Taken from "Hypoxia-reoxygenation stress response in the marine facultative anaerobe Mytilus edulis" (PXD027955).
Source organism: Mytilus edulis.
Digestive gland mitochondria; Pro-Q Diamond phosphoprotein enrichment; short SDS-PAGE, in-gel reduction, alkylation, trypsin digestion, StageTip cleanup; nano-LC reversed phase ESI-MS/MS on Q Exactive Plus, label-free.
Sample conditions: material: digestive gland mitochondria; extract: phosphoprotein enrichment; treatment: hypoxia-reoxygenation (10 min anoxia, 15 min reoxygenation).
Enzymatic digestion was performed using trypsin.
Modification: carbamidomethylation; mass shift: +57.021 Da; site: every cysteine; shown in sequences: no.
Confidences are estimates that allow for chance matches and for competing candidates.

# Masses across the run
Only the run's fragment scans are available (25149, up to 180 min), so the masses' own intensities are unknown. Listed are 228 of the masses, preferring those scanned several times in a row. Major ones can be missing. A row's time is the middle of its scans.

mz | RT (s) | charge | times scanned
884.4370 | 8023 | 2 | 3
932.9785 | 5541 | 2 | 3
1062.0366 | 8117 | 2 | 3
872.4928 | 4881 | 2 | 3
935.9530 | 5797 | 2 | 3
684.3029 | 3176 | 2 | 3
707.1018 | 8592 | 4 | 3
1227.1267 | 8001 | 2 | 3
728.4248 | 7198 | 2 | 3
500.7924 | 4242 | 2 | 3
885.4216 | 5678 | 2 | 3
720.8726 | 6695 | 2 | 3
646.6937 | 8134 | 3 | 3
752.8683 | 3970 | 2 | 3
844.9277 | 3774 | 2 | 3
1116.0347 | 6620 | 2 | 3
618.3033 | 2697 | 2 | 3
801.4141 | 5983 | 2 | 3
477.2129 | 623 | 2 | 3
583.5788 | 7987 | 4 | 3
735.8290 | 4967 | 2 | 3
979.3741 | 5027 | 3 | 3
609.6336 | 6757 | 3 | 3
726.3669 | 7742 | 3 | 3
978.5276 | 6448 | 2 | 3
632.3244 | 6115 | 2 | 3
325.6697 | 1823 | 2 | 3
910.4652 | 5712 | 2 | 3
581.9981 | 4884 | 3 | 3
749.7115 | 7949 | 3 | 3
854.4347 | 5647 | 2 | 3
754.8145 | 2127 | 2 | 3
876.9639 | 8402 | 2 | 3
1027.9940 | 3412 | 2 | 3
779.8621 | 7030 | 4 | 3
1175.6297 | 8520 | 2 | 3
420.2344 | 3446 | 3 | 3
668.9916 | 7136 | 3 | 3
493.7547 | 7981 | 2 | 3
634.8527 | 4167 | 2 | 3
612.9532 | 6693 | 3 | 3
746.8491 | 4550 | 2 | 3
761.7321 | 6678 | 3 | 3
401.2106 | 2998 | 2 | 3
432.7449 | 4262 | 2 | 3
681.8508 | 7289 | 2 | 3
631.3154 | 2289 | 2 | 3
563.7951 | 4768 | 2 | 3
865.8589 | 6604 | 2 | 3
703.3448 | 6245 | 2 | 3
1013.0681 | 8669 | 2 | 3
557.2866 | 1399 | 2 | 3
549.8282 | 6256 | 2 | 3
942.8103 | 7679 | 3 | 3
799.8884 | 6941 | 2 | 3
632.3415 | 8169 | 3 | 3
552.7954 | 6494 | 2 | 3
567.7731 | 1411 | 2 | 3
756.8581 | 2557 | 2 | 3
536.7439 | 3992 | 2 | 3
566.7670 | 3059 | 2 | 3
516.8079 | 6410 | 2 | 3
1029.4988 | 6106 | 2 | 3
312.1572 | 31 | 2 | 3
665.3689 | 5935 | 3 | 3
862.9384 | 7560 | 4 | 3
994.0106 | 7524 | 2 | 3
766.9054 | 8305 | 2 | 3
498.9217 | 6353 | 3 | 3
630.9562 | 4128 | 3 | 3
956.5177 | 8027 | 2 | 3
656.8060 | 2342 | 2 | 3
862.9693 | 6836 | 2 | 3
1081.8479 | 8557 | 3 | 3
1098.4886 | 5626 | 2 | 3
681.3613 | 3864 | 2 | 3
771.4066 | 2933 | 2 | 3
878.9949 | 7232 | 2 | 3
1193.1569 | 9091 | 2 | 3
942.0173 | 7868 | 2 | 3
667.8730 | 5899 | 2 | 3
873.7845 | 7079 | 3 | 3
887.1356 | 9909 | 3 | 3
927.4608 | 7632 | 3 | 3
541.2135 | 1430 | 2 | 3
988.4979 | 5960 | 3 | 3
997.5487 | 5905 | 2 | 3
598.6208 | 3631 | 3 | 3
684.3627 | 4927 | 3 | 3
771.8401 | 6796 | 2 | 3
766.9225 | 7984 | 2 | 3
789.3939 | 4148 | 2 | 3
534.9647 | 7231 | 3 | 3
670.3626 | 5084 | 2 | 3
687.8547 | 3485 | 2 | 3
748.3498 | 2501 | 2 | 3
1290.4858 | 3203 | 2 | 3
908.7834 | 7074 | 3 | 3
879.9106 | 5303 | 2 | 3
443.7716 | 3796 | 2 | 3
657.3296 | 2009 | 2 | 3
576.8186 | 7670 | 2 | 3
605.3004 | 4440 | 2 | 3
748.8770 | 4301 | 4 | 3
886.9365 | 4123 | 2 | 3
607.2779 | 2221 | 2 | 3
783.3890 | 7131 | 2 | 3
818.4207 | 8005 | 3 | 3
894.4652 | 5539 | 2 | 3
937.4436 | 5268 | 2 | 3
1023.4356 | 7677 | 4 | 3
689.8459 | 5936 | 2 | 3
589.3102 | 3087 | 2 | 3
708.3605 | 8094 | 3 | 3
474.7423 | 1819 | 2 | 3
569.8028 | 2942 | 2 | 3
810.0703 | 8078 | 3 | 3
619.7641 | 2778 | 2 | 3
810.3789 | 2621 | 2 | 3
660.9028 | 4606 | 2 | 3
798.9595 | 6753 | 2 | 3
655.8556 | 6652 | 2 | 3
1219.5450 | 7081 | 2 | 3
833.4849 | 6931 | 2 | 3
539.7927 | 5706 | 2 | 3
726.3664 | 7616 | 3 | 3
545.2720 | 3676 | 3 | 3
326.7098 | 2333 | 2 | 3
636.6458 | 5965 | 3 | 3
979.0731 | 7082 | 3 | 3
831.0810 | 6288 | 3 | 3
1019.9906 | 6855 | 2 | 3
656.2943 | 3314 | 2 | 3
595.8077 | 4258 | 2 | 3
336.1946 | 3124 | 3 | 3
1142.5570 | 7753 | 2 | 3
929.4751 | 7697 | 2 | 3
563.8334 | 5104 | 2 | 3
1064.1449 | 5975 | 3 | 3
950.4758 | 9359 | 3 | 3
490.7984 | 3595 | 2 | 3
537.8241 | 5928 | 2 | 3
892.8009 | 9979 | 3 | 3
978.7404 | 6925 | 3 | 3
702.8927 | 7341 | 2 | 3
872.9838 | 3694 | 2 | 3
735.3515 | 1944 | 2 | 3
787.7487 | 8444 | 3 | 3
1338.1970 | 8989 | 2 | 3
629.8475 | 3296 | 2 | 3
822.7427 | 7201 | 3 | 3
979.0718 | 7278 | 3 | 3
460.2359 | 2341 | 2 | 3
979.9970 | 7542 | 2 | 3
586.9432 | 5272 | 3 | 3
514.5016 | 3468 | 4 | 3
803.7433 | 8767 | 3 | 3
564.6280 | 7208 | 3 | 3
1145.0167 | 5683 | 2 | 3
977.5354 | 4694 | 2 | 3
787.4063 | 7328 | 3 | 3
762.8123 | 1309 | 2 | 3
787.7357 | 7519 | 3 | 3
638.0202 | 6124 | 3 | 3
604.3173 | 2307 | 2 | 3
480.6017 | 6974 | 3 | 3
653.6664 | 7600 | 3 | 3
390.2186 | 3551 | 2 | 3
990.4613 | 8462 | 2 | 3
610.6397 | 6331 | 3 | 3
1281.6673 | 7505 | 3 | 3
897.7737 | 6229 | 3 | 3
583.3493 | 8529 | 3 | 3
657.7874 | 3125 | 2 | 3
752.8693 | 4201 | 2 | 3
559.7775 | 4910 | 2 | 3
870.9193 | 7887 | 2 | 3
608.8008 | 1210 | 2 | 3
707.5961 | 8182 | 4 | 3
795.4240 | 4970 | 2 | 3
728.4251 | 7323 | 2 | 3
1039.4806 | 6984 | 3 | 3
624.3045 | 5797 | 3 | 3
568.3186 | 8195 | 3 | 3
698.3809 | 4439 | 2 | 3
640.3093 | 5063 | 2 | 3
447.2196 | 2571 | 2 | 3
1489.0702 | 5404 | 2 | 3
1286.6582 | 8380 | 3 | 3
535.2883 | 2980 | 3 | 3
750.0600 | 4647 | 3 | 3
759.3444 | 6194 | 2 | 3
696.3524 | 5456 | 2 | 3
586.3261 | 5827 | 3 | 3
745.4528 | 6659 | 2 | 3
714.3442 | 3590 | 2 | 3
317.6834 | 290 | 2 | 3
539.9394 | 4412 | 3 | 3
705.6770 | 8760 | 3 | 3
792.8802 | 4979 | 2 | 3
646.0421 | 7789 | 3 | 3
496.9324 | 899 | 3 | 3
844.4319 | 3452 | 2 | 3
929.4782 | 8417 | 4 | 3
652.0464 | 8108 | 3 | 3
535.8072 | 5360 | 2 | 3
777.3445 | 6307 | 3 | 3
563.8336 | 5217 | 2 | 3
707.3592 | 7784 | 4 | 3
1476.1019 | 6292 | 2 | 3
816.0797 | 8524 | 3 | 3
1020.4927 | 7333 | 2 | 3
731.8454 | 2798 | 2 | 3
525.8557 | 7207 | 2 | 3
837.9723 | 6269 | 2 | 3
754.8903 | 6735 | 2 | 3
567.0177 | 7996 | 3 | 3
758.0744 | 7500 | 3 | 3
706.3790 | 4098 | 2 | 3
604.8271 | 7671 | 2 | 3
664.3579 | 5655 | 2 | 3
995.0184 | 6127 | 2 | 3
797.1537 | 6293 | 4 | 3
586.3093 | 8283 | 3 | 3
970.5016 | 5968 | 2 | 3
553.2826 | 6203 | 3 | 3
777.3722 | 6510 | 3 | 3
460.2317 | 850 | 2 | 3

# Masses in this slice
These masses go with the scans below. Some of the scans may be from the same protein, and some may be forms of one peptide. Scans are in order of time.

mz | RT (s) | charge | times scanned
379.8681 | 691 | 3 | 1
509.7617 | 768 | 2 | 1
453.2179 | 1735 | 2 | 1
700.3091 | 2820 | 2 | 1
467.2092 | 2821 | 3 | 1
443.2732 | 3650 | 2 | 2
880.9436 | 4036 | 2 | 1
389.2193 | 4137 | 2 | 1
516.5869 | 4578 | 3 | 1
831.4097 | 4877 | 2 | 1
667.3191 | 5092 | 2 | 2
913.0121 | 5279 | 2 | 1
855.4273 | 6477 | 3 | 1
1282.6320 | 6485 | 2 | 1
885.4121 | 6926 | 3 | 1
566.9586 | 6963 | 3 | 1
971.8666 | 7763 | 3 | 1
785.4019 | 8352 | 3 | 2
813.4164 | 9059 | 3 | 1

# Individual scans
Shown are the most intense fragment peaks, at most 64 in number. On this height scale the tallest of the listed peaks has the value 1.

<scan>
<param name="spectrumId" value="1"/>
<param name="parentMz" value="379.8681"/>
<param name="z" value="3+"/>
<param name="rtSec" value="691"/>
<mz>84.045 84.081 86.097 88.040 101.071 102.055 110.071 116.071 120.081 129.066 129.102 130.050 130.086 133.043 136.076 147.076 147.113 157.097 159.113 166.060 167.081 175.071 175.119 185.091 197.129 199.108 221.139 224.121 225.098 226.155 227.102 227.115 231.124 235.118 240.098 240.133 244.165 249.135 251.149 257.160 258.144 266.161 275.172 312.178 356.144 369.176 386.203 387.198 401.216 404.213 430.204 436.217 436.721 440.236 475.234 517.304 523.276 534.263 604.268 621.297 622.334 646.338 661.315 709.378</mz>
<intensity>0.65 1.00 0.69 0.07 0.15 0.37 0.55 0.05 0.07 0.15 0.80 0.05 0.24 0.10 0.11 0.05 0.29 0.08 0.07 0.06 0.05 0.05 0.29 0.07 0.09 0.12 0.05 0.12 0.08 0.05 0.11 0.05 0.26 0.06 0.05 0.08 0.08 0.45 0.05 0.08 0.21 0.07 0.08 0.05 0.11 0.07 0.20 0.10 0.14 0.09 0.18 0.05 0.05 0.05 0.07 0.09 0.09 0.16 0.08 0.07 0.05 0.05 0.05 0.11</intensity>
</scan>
Assigned peaks: 84.045 -> imm(E-18), 84.081 -> imm(K-17), 86.097 -> imm(L/I), 101.071 -> imm(Q), 102.055 -> imm(E), 110.071 -> imm(H), 129.102 -> y1-18, 130.086 -> y1-17, 147.113 -> y1, 249.135 -> b2-17, 257.160 -> y2-18, 258.144 -> y2-17, 266.161 -> b2, 275.172 -> y2, 356.144 -> int(PEE), 386.203 -> y3-18, 404.213 -> y3, 436.721 -> y7^2, 475.234 -> b4-17, 517.304 -> y4, 604.268 -> b5-17, 621.297 -> b5, 646.338 -> y5
Proposed peptides:
1) KHPEELEQK, probability 99%

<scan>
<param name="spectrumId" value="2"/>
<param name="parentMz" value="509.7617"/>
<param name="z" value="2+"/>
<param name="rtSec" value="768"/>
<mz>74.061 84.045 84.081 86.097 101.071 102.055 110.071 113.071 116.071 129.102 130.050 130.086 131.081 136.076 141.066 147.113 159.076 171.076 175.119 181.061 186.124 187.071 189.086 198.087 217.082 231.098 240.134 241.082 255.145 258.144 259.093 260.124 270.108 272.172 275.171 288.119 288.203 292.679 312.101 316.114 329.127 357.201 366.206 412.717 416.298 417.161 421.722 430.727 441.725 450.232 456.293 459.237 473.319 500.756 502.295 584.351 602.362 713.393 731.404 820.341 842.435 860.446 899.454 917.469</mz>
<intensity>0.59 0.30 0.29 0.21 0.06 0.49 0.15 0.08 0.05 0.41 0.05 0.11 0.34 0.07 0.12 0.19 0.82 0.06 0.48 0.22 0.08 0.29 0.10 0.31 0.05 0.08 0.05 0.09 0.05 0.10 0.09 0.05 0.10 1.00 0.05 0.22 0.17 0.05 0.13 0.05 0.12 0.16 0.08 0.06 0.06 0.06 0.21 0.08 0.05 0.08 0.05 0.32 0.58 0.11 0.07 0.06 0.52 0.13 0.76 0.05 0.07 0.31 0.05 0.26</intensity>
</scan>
Assigned peaks: 74.061 -> a1, 84.045 -> imm(E-18), 84.081 -> imm(K-17), 86.097 -> imm(L/I), 101.071 -> imm(Q), 102.055 -> imm(E), 129.102 -> y1-18, 130.086 -> y1-17, 131.081 -> a2, 141.066 -> b2-18, 147.113 -> y1, 159.076 -> b2, 187.071 -> int(GE), 231.098 -> int(ET), 258.144 -> y2-17, 260.124 -> a3, 270.108 -> b3-18, 275.171 -> y2, 288.119 -> b3, 357.201 -> y6-18^2, 366.206 -> y6^2, 421.722 -> y7-18^2, 430.727 -> y7^2, 450.232 -> y8-18^2, 459.237 -> y8^2, 500.756 -> precursor-18^2, 502.295 -> y4, 713.393 -> y6-18, 731.404 -> y6, 842.435 -> y7-18, 860.446 -> y7, 899.454 -> y8-18, 917.469 -> y8
Proposed peptides:
1) TGETQNLQK, probability 99%

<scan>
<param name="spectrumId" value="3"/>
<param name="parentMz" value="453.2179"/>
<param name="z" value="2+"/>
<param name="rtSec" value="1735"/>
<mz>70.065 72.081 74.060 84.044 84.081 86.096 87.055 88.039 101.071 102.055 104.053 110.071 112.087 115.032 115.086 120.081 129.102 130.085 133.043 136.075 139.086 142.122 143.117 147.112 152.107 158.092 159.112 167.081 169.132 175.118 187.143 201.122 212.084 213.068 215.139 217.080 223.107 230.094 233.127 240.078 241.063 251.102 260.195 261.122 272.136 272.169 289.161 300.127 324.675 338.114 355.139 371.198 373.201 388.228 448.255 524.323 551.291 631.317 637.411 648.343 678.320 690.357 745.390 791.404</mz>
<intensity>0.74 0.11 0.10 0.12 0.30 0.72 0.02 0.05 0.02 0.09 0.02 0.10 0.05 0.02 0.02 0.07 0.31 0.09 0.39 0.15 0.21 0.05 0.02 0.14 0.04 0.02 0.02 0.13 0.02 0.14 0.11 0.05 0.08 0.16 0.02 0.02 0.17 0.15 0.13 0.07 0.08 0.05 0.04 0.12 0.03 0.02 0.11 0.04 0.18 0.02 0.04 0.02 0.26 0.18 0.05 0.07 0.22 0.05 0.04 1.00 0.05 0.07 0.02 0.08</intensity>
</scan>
Assigned peaks: 70.065 -> imm(P), 72.081 -> imm(V), 112.087 -> imm(R-17), 133.043 -> a1, 136.075 -> imm(Y), 158.092 -> y1-17, 175.118 -> y1, 230.094 -> a2, 233.127 -> int(PY-28), 240.078 -> b2-18, 261.122 -> int(PY), 272.136 -> y3-17, 289.161 -> y3, 324.675 -> y6^2, 355.139 -> b3, 371.198 -> y4-17, 373.201 -> y7^2, 388.228 -> y4, 551.291 -> y5, 631.317 -> y6-17, 648.343 -> y6, 745.390 -> y7
Proposed peptides:
1) CPPYVGGR, probability 99%

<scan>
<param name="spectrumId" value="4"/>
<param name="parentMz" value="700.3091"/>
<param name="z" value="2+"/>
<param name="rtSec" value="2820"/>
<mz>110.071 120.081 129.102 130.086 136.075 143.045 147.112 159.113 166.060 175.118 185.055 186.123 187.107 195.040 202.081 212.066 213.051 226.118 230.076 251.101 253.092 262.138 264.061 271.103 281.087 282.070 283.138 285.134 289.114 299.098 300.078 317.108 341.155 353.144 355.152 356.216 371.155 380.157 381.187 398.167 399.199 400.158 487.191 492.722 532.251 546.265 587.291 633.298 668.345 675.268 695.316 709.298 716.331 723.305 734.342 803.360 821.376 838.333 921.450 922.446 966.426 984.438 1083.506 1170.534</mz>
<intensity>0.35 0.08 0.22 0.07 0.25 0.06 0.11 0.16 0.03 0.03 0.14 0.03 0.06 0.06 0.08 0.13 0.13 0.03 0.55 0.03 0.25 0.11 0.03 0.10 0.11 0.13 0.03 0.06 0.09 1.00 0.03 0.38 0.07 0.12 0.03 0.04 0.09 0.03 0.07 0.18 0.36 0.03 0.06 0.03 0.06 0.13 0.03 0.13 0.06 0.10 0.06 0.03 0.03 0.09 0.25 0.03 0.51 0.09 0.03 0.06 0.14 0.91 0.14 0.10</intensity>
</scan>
Assigned peaks: 110.071 -> imm(H), 120.081 -> imm(F), 129.102 -> y1-18, 130.086 -> y1-17, 136.075 -> imm(Y), 147.112 -> y1, 159.113 -> int(SV-28), 187.107 -> int(SV), 202.081 -> a2, 212.066 -> b2-18, 213.051 -> b2-17, 230.076 -> b2, 251.101 -> int(YS), 253.092 -> int(HD), 262.138 -> y2, 285.134 -> int(FH), 289.114 -> a3, 299.098 -> b3-18, 300.078 -> b3-17, 317.108 -> b3, 381.187 -> y3-18, 398.167 -> b4-18, 399.199 -> y3, 400.158 -> int(FHD), 487.191 -> int(SFHD), 492.722 -> y8^2, 546.265 -> y4, 633.298 -> y5, 716.331 -> y6-18, 734.342 -> y6, 803.360 -> y7-18, 821.376 -> y7, 966.426 -> y8-18, 984.438 -> y8, 1083.506 -> y9, 1170.534 -> y10
Proposed peptides:
1) DNSVYSTSFHDK, probability 99%

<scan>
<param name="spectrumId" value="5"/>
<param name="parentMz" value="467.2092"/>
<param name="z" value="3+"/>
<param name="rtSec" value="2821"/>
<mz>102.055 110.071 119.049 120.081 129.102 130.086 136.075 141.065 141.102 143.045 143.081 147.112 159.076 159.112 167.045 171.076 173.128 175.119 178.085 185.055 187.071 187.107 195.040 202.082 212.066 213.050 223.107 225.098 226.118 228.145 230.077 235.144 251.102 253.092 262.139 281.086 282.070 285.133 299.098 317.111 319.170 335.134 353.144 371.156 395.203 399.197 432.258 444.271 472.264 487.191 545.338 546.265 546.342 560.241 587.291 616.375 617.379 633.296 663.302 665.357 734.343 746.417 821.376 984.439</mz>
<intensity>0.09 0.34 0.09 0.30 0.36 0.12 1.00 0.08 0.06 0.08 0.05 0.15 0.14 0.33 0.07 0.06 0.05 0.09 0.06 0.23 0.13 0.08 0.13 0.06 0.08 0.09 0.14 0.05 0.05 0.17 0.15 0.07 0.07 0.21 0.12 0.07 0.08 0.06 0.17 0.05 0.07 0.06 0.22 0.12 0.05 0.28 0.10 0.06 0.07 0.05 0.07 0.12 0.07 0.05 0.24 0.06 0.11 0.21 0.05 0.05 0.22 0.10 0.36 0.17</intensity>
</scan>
Same neutral mass as scan 4, in a different charge state and at about the same time. Recurring here: that scan's y1, y2, y3, y4, y5, y6, y7 and y8.
Assigned peaks: 110.071 -> imm(H), 120.081 -> imm(F), 129.102 -> y1-18, 130.086 -> y1-17, 136.075 -> imm(Y), 147.112 -> y1, 159.112 -> int(SV-28), 187.107 -> int(SV), 202.082 -> a2, 212.066 -> b2-18, 213.050 -> b2-17, 223.107 -> int(YS-28), 225.098 -> int(HD-28), 230.077 -> b2, 251.102 -> int(YS), 253.092 -> int(HD), 262.139 -> y2, 285.133 -> int(FH), 299.098 -> b3-18, 317.111 -> b3, 399.197 -> y3, 487.191 -> int(SFHD), 546.265 -> y4, 633.296 -> y5, 734.343 -> y6, 821.376 -> y7, 984.439 -> y8
Proposed peptides:
1) DNSVYSTSFHDK, probability 99%

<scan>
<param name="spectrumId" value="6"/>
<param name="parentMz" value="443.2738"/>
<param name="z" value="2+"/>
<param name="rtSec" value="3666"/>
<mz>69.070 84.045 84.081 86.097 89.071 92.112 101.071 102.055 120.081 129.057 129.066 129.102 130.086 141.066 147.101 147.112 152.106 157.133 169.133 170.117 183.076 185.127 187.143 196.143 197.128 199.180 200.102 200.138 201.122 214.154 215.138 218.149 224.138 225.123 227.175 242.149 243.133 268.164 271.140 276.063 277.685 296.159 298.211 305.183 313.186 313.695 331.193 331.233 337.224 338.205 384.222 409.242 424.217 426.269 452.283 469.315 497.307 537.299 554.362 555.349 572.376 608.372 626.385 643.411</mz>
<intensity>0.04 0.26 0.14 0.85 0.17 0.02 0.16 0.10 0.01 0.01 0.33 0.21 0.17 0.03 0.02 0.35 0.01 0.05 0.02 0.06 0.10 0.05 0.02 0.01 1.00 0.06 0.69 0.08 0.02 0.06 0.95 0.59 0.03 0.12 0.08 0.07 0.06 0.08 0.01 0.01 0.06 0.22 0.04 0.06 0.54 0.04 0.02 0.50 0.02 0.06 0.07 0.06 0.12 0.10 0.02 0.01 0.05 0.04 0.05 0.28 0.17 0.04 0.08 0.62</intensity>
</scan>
Assigned peaks: 84.045 -> imm(E-18), 84.081 -> imm(K-17), 86.097 -> imm(L/I), 101.071 -> imm(Q), 102.055 -> a1, 129.102 -> y1-18, 130.086 -> y1-17, 147.112 -> y1, 157.133 -> int(IA-28), 185.127 -> int(IA), 199.180 -> int(IL-28), 200.102 -> int(AQ), 200.138 -> y2-18, 201.122 -> y2-17, 214.154 -> int(QI-28), 215.138 -> a2, 218.149 -> y2, 225.123 -> b2-18, 227.175 -> int(IL), 242.149 -> int(QI), 243.133 -> b2, 296.159 -> b3-18, 298.211 -> int(ILA), 313.186 -> int(IAQ), 313.695 -> y6-17^2, 331.233 -> y3, 424.217 -> b4-18, 426.269 -> int(IAQI), 537.299 -> b5-18, 555.349 -> y5-17, 572.376 -> y5, 626.385 -> y6-17, 643.411 -> y6
Proposed peptides:
1) EIAQILAK, probability 85%

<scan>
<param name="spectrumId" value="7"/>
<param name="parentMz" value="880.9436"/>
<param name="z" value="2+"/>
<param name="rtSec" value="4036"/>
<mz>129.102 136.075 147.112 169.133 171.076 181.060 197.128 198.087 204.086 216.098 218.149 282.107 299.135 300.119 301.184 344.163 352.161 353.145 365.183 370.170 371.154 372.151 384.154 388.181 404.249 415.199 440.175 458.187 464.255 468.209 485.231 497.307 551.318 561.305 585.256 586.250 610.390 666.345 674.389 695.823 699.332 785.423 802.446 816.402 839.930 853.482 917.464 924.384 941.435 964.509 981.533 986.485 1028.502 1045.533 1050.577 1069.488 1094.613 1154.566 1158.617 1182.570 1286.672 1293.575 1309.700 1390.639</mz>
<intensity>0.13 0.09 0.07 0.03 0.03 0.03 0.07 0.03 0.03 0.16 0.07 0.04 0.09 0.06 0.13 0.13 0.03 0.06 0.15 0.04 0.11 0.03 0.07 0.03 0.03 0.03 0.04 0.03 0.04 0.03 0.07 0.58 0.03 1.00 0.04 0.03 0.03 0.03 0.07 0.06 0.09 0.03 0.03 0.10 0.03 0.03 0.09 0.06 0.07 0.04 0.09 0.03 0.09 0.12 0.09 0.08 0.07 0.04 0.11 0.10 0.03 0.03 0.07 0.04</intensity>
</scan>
Assigned peaks: 129.102 -> y1-18, 147.112 -> y1, 169.133 -> int(PV-28), 197.128 -> int(PV), 198.087 -> b2-18, 216.098 -> b2, 218.149 -> y2, 299.135 -> b3-18, 300.119 -> b3-17, 301.184 -> y3-64, 344.163 -> int(PVM(ox)), 365.183 -> y3, 370.170 -> b4-18, 371.154 -> b4-17, 372.151 -> int(QDQ), 388.181 -> b4, 415.199 -> int(PVM(ox)A), 458.187 -> b5-17, 464.255 -> y4, 485.231 -> int(QIQD), 497.307 -> y5-64, 561.305 -> y5, 585.256 -> b6-18, 586.250 -> b6-17, 610.390 -> y6-64, 674.389 -> y6, 699.332 -> b7-17, 785.423 -> y7-17, 802.446 -> y7, 941.435 -> b9-18, 981.533 -> y9-64, 1028.502 -> y9-17, 1045.533 -> y9, 1069.488 -> b10-18, 1094.613 -> y10-64, 1158.617 -> y10, 1182.570 -> b11-18, 1286.672 -> y11, 1309.700 -> y12-64
Proposed peptides:
1) QSTASQIQDQIPVM(ox)AK, probability 99%

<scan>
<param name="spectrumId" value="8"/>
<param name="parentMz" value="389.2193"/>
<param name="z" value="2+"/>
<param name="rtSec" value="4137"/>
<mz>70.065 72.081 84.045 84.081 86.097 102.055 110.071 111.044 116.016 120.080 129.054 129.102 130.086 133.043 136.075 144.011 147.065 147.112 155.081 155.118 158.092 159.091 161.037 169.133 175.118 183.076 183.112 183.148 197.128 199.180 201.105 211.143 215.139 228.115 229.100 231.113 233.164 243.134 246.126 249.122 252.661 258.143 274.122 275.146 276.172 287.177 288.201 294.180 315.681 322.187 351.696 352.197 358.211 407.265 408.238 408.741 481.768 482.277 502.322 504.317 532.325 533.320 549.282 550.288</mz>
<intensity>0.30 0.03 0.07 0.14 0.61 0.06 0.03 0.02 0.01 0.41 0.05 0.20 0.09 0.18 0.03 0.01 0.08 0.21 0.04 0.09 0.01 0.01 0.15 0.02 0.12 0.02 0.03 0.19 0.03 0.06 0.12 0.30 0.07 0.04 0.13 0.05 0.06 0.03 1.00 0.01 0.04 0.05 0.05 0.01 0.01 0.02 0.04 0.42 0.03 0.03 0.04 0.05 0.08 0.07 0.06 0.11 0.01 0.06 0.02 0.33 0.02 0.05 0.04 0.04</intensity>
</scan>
Assigned peaks: none made
Proposed peptides: unassigned

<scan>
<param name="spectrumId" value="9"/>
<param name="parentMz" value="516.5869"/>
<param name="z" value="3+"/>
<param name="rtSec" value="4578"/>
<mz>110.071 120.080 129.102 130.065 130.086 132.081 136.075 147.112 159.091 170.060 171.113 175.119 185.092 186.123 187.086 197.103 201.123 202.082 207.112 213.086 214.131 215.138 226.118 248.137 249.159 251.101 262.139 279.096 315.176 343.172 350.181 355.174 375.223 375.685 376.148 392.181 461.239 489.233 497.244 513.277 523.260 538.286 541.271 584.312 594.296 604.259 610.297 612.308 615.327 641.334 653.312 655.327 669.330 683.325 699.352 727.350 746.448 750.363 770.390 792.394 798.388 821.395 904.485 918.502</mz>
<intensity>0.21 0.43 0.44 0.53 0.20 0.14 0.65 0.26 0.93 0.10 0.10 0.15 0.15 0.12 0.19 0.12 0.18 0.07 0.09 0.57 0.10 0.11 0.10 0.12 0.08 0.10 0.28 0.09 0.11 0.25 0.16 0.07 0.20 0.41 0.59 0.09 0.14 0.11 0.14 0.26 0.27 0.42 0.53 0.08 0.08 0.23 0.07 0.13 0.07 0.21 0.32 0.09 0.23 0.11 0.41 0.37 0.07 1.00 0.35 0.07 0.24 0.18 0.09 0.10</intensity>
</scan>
Assigned peaks: 129.102 -> y1-18, 130.086 -> y1-17, 136.075 -> imm(Y), 147.112 -> y1, 159.091 -> imm(W), 185.092 -> int(PD-28), 197.103 -> b2-17, 213.086 -> int(PD), 214.131 -> b2, 251.101 -> int(DY-28), 262.139 -> y2, 279.096 -> int(DY), 315.176 -> a3, 343.172 -> b3, 355.174 -> b6-18^2, 375.223 -> y3, 375.685 -> y6^2, 376.148 -> int(PDY), 392.181 -> int(DYL), 489.233 -> int(PDYL), 513.277 -> a5, 523.260 -> b5-18, 538.286 -> y4, 541.271 -> b5, 604.259 -> int(PDYLD), 653.312 -> y5, 699.352 -> a6, 727.350 -> b6, 750.363 -> y6, 770.390 -> a7, 798.388 -> b7, 821.395 -> y7
Proposed peptides:
1) GREPTWAPDYLDK, probability 99%

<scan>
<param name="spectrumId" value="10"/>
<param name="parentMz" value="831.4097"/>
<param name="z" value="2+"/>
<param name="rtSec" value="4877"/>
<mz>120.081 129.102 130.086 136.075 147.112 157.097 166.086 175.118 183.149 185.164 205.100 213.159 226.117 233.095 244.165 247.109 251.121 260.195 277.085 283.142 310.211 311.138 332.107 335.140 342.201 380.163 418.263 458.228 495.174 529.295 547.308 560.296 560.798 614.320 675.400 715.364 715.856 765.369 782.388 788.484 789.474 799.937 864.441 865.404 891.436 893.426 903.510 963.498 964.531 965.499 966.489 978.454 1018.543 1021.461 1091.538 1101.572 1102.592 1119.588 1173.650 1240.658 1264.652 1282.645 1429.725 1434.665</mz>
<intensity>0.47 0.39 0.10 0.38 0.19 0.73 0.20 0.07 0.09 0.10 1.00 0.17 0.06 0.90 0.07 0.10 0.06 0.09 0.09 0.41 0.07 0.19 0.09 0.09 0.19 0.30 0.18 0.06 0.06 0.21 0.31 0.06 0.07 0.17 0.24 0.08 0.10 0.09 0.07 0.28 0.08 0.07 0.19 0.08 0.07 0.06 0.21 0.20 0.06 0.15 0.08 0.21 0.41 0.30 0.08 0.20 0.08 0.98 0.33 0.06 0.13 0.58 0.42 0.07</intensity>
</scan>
Assigned peaks: none made
Proposed peptides: no confident match

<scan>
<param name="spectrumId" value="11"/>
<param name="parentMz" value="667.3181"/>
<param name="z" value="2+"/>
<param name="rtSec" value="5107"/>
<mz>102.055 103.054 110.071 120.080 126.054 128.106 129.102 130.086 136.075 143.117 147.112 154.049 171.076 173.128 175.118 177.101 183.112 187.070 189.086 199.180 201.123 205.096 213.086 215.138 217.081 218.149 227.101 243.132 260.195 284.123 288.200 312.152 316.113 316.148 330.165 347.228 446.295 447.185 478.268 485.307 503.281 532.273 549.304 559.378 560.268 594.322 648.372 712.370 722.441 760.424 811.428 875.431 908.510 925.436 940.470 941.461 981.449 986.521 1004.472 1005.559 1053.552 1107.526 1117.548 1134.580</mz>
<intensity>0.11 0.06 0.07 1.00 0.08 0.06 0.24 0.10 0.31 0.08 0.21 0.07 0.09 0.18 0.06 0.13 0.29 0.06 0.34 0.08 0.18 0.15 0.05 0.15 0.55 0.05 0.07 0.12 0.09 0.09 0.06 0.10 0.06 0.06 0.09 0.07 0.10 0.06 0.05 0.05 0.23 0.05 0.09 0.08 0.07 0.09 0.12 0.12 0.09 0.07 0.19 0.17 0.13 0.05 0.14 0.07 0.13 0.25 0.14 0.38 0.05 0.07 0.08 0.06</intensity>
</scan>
Assigned peaks: 120.080 -> imm(F), 129.102 -> y1-18, 130.086 -> y1-17, 136.075 -> imm(Y), 147.112 -> y1, 177.101 -> a2, 205.096 -> b2, 260.195 -> y2, 594.322 -> y5
Proposed peptides:
1) FGFGTNDNGYLK with an M+1 precursor, probability 90%
2) SLEEEEEEVLK, probability 10%
More than one peptide fits the precursor and some of the fragments.

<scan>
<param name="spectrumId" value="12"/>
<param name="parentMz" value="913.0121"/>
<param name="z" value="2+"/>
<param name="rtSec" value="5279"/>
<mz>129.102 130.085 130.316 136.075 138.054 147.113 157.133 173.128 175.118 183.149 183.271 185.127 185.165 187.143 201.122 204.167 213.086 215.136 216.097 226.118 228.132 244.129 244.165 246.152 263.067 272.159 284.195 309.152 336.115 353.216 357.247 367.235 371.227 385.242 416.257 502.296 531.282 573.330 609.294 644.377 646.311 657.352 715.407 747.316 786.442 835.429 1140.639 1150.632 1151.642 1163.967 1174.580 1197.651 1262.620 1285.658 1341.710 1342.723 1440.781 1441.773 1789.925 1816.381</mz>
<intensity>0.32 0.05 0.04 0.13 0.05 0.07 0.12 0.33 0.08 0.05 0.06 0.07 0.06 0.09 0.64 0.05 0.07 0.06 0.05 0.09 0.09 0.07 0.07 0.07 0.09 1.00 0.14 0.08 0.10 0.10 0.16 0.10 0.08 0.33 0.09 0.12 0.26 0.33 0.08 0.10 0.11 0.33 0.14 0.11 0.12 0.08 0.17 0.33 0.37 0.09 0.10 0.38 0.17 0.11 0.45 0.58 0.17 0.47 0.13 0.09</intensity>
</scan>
Assigned peaks: 129.102 -> y1-18, 130.085 -> y1-17, 147.113 -> y1, 157.133 -> int(AI-28), 173.128 -> a2, 185.127 -> int(AI), 201.122 -> b2, 228.132 -> int(LN), 244.129 -> y2-17, 244.165 -> a3, 272.159 -> b3, 284.195 -> int(VAI), 357.247 -> a4, 367.235 -> b4-18, 385.242 -> b4, 502.296 -> y4, 573.330 -> y5, 644.377 -> y6, 715.407 -> y7, 786.442 -> y8, 1140.639 -> y12, 1197.651 -> y13, 1341.710 -> y15, 1342.723 -> y15 iso1, 1440.781 -> y16
Proposed peptides:
1) TVAIVGSGPSGLAAAAQLNK, probability 99%

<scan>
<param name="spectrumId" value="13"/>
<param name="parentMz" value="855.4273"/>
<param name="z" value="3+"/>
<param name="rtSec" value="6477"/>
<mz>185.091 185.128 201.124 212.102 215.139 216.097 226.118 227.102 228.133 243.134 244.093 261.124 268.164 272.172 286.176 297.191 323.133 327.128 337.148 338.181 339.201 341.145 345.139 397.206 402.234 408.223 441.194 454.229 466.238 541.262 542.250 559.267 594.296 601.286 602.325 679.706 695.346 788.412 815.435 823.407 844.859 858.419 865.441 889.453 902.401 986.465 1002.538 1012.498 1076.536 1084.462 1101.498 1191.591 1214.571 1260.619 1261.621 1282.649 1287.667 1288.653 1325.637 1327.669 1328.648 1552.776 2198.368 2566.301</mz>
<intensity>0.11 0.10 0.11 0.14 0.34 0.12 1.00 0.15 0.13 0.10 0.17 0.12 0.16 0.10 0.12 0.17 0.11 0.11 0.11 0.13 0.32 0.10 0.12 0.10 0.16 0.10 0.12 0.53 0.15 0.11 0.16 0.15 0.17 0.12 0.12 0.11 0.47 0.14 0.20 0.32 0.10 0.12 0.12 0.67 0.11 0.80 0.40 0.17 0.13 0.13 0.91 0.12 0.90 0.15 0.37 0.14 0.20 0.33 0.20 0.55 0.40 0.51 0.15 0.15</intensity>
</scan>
Assigned peaks: 212.102 -> int(PGG), 215.139 -> int(LT), 216.097 -> b2, 226.118 -> int(PQ), 227.102 -> int(EP), 228.133 -> int(GGI), 243.134 -> int(EL), 327.128 -> b3-18, 338.181 -> y2, 339.201 -> int(PQI), 345.139 -> b3, 397.206 -> int(GIEP), 441.194 -> b4-17, 454.229 -> int(PGGIE), 466.238 -> y3, 541.262 -> b5-18, 542.250 -> b5-17, 559.267 -> b5, 594.296 -> y4, 695.346 -> y5, 823.407 -> y6, 865.441 -> b9-18, 889.453 -> y14-17^2, 986.465 -> y7, 1012.498 -> b10, 1084.462 -> y8-17, 1101.498 -> y8, 1214.571 -> y9, 1327.669 -> y10, 1552.776 -> y12
Proposed peptides:
1) QSELTPGGIEPQILDYQTQQYR, probability 99%

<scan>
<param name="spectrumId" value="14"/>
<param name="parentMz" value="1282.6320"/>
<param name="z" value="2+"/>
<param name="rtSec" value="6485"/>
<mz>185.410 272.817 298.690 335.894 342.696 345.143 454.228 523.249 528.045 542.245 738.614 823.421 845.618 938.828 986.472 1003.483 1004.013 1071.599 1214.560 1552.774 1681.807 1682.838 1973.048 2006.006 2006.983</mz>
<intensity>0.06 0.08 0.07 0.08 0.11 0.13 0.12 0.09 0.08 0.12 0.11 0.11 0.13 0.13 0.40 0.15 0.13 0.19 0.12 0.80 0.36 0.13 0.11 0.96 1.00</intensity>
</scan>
The same neutral mass as scan 13, at another charge and at about the same time. The peaks in common include scan 13's b3, y6, y7, y9 and y12.
Assigned peaks: 345.143 -> b3, 454.228 -> int(PGGIE), 542.245 -> b5-17, 823.421 -> y6, 986.472 -> y7, 1003.483 -> y17^2, 1214.560 -> y9, 1552.774 -> y12, 1681.807 -> y13, 2006.006 -> y17
Proposed peptides:
1) QSELTPGGIEPQILDYQTQQYR, probability 90%

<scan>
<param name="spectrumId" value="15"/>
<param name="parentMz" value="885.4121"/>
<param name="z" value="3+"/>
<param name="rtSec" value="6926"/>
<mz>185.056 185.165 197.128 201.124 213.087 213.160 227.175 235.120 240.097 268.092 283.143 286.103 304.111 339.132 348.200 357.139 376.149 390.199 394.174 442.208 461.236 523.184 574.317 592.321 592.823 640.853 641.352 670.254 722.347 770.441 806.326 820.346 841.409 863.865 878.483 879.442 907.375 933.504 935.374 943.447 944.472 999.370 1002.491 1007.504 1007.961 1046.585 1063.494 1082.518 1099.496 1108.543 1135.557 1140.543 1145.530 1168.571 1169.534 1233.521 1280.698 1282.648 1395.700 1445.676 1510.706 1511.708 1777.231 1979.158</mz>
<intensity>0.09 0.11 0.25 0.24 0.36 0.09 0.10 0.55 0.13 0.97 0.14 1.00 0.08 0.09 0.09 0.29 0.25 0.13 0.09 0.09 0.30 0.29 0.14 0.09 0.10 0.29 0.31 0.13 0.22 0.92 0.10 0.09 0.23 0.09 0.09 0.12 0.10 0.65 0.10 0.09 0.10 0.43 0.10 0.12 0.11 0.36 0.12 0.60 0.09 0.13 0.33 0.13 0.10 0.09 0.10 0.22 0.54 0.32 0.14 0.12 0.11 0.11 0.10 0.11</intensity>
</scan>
Assigned peaks: 185.056 -> b2-18, 286.103 -> b3-18, 304.111 -> b3, 348.200 -> int(PHL), 357.139 -> b4-18, 376.149 -> int(PDY), 390.199 -> y3, 461.236 -> y4, 523.184 -> int(PDYM(ox)), 574.317 -> y5, 592.321 -> y10^2, 592.823 -> y10^2 iso1, 640.853 -> y11^2, 641.352 -> y11^2 iso1, 670.254 -> int(PDYM(ox)F), 770.441 -> y7, 933.504 -> y8, 943.447 -> y16-18^2, 1046.585 -> y9, 1082.518 -> y18-18^2, 1280.698 -> y11
Proposed peptides:
1) DSTAPDYM(ox)FVDDPHLYPVIANEK with an M+1 precursor, probability 85%

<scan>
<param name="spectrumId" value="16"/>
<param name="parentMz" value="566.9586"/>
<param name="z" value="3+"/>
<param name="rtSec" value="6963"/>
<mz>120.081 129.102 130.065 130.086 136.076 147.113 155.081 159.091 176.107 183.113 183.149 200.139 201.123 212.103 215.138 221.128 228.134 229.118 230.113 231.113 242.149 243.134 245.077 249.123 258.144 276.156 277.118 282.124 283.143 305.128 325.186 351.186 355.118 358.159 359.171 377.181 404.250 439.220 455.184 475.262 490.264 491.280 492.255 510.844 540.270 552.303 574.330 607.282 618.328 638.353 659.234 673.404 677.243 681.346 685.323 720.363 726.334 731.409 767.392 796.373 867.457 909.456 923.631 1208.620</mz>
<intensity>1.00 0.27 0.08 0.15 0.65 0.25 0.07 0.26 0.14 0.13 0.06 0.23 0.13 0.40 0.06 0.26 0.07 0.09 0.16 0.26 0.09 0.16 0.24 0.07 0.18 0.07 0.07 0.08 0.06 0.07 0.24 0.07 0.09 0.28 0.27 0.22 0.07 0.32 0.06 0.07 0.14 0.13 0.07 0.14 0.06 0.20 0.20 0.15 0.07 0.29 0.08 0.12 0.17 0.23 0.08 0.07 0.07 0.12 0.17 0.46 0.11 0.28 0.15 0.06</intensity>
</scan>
Assigned peaks: 120.081 -> imm(F), 129.102 -> y1-18, 130.086 -> y1-17, 136.076 -> imm(Y), 147.113 -> y1, 201.123 -> int(LD-28), 212.103 -> int(TQ-18), 215.138 -> int(EL-28), 221.128 -> a2, 229.118 -> int(LD), 230.113 -> int(TQ), 231.113 -> b2-18, 242.149 -> int(QI), 243.134 -> int(EL), 245.077 -> int(DE), 249.123 -> b2, 258.144 -> y2-18, 276.156 -> y2, 358.159 -> int(LDE), 359.171 -> b3-18, 377.181 -> b3, 439.220 -> y3, 490.264 -> b4, 552.303 -> y4, 618.328 -> b5, 681.346 -> y5, 767.392 -> y13-18^2, 796.373 -> y6, 909.456 -> y7
Proposed peptides:
1) FTQIQTALDELYEK, probability 99%

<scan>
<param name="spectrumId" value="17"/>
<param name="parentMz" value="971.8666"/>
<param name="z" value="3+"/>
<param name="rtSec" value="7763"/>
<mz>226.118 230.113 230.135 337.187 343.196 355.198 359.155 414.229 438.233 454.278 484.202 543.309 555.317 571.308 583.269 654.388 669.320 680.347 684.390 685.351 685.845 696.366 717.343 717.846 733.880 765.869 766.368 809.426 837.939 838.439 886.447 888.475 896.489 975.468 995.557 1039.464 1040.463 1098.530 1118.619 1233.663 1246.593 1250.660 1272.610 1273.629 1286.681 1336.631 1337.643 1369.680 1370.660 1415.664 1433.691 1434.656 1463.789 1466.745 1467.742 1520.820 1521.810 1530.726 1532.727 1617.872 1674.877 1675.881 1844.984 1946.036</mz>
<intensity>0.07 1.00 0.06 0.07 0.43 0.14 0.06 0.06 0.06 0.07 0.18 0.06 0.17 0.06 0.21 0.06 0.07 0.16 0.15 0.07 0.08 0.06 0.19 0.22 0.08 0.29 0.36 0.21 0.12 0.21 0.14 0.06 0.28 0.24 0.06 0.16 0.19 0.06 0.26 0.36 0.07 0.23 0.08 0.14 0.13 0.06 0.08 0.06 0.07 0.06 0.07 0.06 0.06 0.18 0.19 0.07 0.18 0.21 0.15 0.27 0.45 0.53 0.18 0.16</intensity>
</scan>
Assigned peaks: 226.118 -> int(APG), 230.113 -> b2, 343.196 -> b3, 355.198 -> int(PGSI), 414.229 -> b4, 454.278 -> y4, 555.317 -> y5, 654.388 -> y6, 809.426 -> y15^2, 837.939 -> y16^2, 838.439 -> y16^2 iso1, 896.489 -> y8, 995.557 -> y9, 1250.660 -> y25^2, 1463.789 -> y13, 1520.820 -> y14, 1617.872 -> y15, 1674.877 -> y16, 1675.881 -> y16 iso1, 1844.984 -> y18, 1946.036 -> y19
Proposed peptides:
1) TQIAPGSITVTGIGPGPEELVNQVTGHLK, probability 90%

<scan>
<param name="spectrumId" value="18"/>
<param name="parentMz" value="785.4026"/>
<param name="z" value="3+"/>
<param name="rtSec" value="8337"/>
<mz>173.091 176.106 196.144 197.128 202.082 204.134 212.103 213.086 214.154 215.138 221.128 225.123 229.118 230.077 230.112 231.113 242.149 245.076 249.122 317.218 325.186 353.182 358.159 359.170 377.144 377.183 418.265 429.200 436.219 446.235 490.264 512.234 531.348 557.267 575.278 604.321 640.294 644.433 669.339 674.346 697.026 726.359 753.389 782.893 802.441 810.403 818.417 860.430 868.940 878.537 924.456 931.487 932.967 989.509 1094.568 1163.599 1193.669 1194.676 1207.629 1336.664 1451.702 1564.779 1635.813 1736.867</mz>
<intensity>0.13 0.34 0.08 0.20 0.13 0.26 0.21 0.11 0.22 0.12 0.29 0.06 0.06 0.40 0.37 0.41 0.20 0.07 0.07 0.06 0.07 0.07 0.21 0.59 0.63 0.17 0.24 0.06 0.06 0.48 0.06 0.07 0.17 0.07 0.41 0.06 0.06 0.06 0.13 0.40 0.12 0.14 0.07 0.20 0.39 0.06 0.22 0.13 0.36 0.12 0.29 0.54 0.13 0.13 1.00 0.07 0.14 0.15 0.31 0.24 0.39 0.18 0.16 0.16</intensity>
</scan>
Relative to scan 16, this peptide measures about 655.33 Da heavier. Recurring here: that scan's b2, b3 and b4. Moved by the same mass: that scan's y1 to 802.441 (y8 here), y2 to 931.487 (y9 here), y4 to 1207.629 (y11 here), y5 to 1336.664 (y12 here), y6 to 1451.702 (y13 here).
Assigned peaks: 173.091 -> int(TA), 204.134 -> y2, 212.103 -> int(TQ-18), 214.154 -> int(QI-28), 221.128 -> a2, 229.118 -> int(LD), 230.112 -> int(TQ), 231.113 -> b2-18, 242.149 -> int(QI), 245.076 -> int(DE), 249.122 -> b2, 358.159 -> int(LDE), 359.170 -> b3-18, 377.183 -> b3, 429.200 -> int(ALDE), 446.235 -> y5, 490.264 -> b4, 557.267 -> y6-18, 575.278 -> y6, 604.321 -> y11^2, 674.346 -> y7, 726.359 -> y13^2, 782.893 -> y14^2, 802.441 -> y8, 818.417 -> y15^2, 860.430 -> y16-17^2, 868.940 -> y16^2, 924.456 -> y17-17^2, 931.487 -> y9, 932.967 -> y17^2, 989.509 -> y18^2, 1207.629 -> y11, 1336.664 -> y12, 1451.702 -> y13, 1564.779 -> y14, 1635.813 -> y15, 1736.867 -> y16
Proposed peptides:
1) FTQIQTALDELYEKVEGGQGK, probability 99%

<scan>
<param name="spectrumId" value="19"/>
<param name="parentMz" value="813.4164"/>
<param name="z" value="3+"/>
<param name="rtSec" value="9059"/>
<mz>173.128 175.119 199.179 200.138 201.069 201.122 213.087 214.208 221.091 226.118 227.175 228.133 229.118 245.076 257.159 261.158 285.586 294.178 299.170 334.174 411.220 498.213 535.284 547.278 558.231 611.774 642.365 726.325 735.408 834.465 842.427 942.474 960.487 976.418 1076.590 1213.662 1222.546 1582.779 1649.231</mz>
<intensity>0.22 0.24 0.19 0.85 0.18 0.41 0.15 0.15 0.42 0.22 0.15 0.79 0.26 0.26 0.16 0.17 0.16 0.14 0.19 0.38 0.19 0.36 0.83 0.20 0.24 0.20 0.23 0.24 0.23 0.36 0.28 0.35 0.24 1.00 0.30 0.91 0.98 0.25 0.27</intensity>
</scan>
Assigned peaks: 221.091 -> b2, 294.178 -> y2, 334.174 -> b3, 535.284 -> y5, 735.408 -> y7, 834.465 -> y8, 1076.590 -> y10, 1213.662 -> y11
Proposed peptides:
1) YGIICM(ox)EDLIHEIVTVGPSFK with an M+1 precursor, probability 90%

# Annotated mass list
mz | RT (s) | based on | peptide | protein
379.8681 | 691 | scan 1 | KHPEELEQK | Small ribosomal subunit protein mS39 (A0A8S3UPG8)
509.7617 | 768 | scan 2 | TGETQNLQK | SH3 domain-containing protein (A0A8S3TC20)
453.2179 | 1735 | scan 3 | CPPYVGGR | Short-chain collagen C4 (A0A8S3R8F5)
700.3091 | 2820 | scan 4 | DNSVYSTSFHDK | Short-chain collagen C4 (A0A8S3R8F5)
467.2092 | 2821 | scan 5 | DNSVYSTSFHDK | Short-chain collagen C4 (A0A8S3R8F5)
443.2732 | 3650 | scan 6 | EIAQILAK | -
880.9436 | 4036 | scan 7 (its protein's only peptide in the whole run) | QSTASQIQDQIPVM(ox)AK | ADCK (A0A8S3T782) (rests on one peptide)
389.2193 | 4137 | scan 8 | unknown | -
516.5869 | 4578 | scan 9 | GREPTWAPDYLDK | Short-chain collagen C4 (A0A8S3R8F5)
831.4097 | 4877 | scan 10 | unknown | -
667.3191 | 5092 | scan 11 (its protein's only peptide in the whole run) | FGFGTNDNGYLK with an M+1 precursor | E1.3.3.6 (A0A8S3QSF4) (rests on one peptide)
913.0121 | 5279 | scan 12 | TVAIVGSGPSGLAAAAQLNK | GLT1 (A0A8S3QLV1)
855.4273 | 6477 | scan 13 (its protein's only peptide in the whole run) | QSELTPGGIEPQILDYQTQQYR | E1.3.3.6 (A0A8S3QSF4) (rests on one peptide)
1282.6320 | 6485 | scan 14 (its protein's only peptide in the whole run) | QSELTPGGIEPQILDYQTQQYR | E1.3.3.6 (A0A8S3QSF4) (rests on one peptide)
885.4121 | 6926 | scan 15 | DSTAPDYM(ox)FVDDPHLYPVIANEK with an M+1 precursor | Small ribosomal subunit protein mS39 (A0A8S3UPG8)
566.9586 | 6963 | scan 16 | FTQIQTALDELYEK | Short-chain collagen C4 (A0A8S3R8F5)
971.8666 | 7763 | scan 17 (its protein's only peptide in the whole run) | TQIAPGSITVTGIGPGPEELVNQVTGHLK | peptidyl-tRNA hydrolase (A0A8S3QSN6) (rests on one peptide)
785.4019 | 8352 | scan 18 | FTQIQTALDELYEKVEGGQGK | Short-chain collagen C4 (A0A8S3R8F5)
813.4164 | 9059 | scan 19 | YGIICM(ox)EDLIHEIVTVGPSFK with an M+1 precursor | Large ribosomal subunit protein uL30 (A0A8S3TYC4)

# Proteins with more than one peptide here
- Scans 1 and 15: 2 peptides of Small ribosomal subunit protein mS39 (MEDL_55204, A0A8S3UPG8). These scans cover residues 75-97 and 490-498 of its 619 residues.
- Scans 3, 4, 5, 9, 16 and 18: 5 peptides of Short-chain collagen C4 (MEDL_18867, A0A8S3R8F5). These scans cover residues 33-45, 118-138, 211-222 and 306-313 of its 322 residues.
- Scans 11, 13 and 14: 2 peptides of E1.3.3.6 (MEDL_12348, A0A8S3QSF4). These scans cover residues 670-681 and 749-770 of its 1096 residues.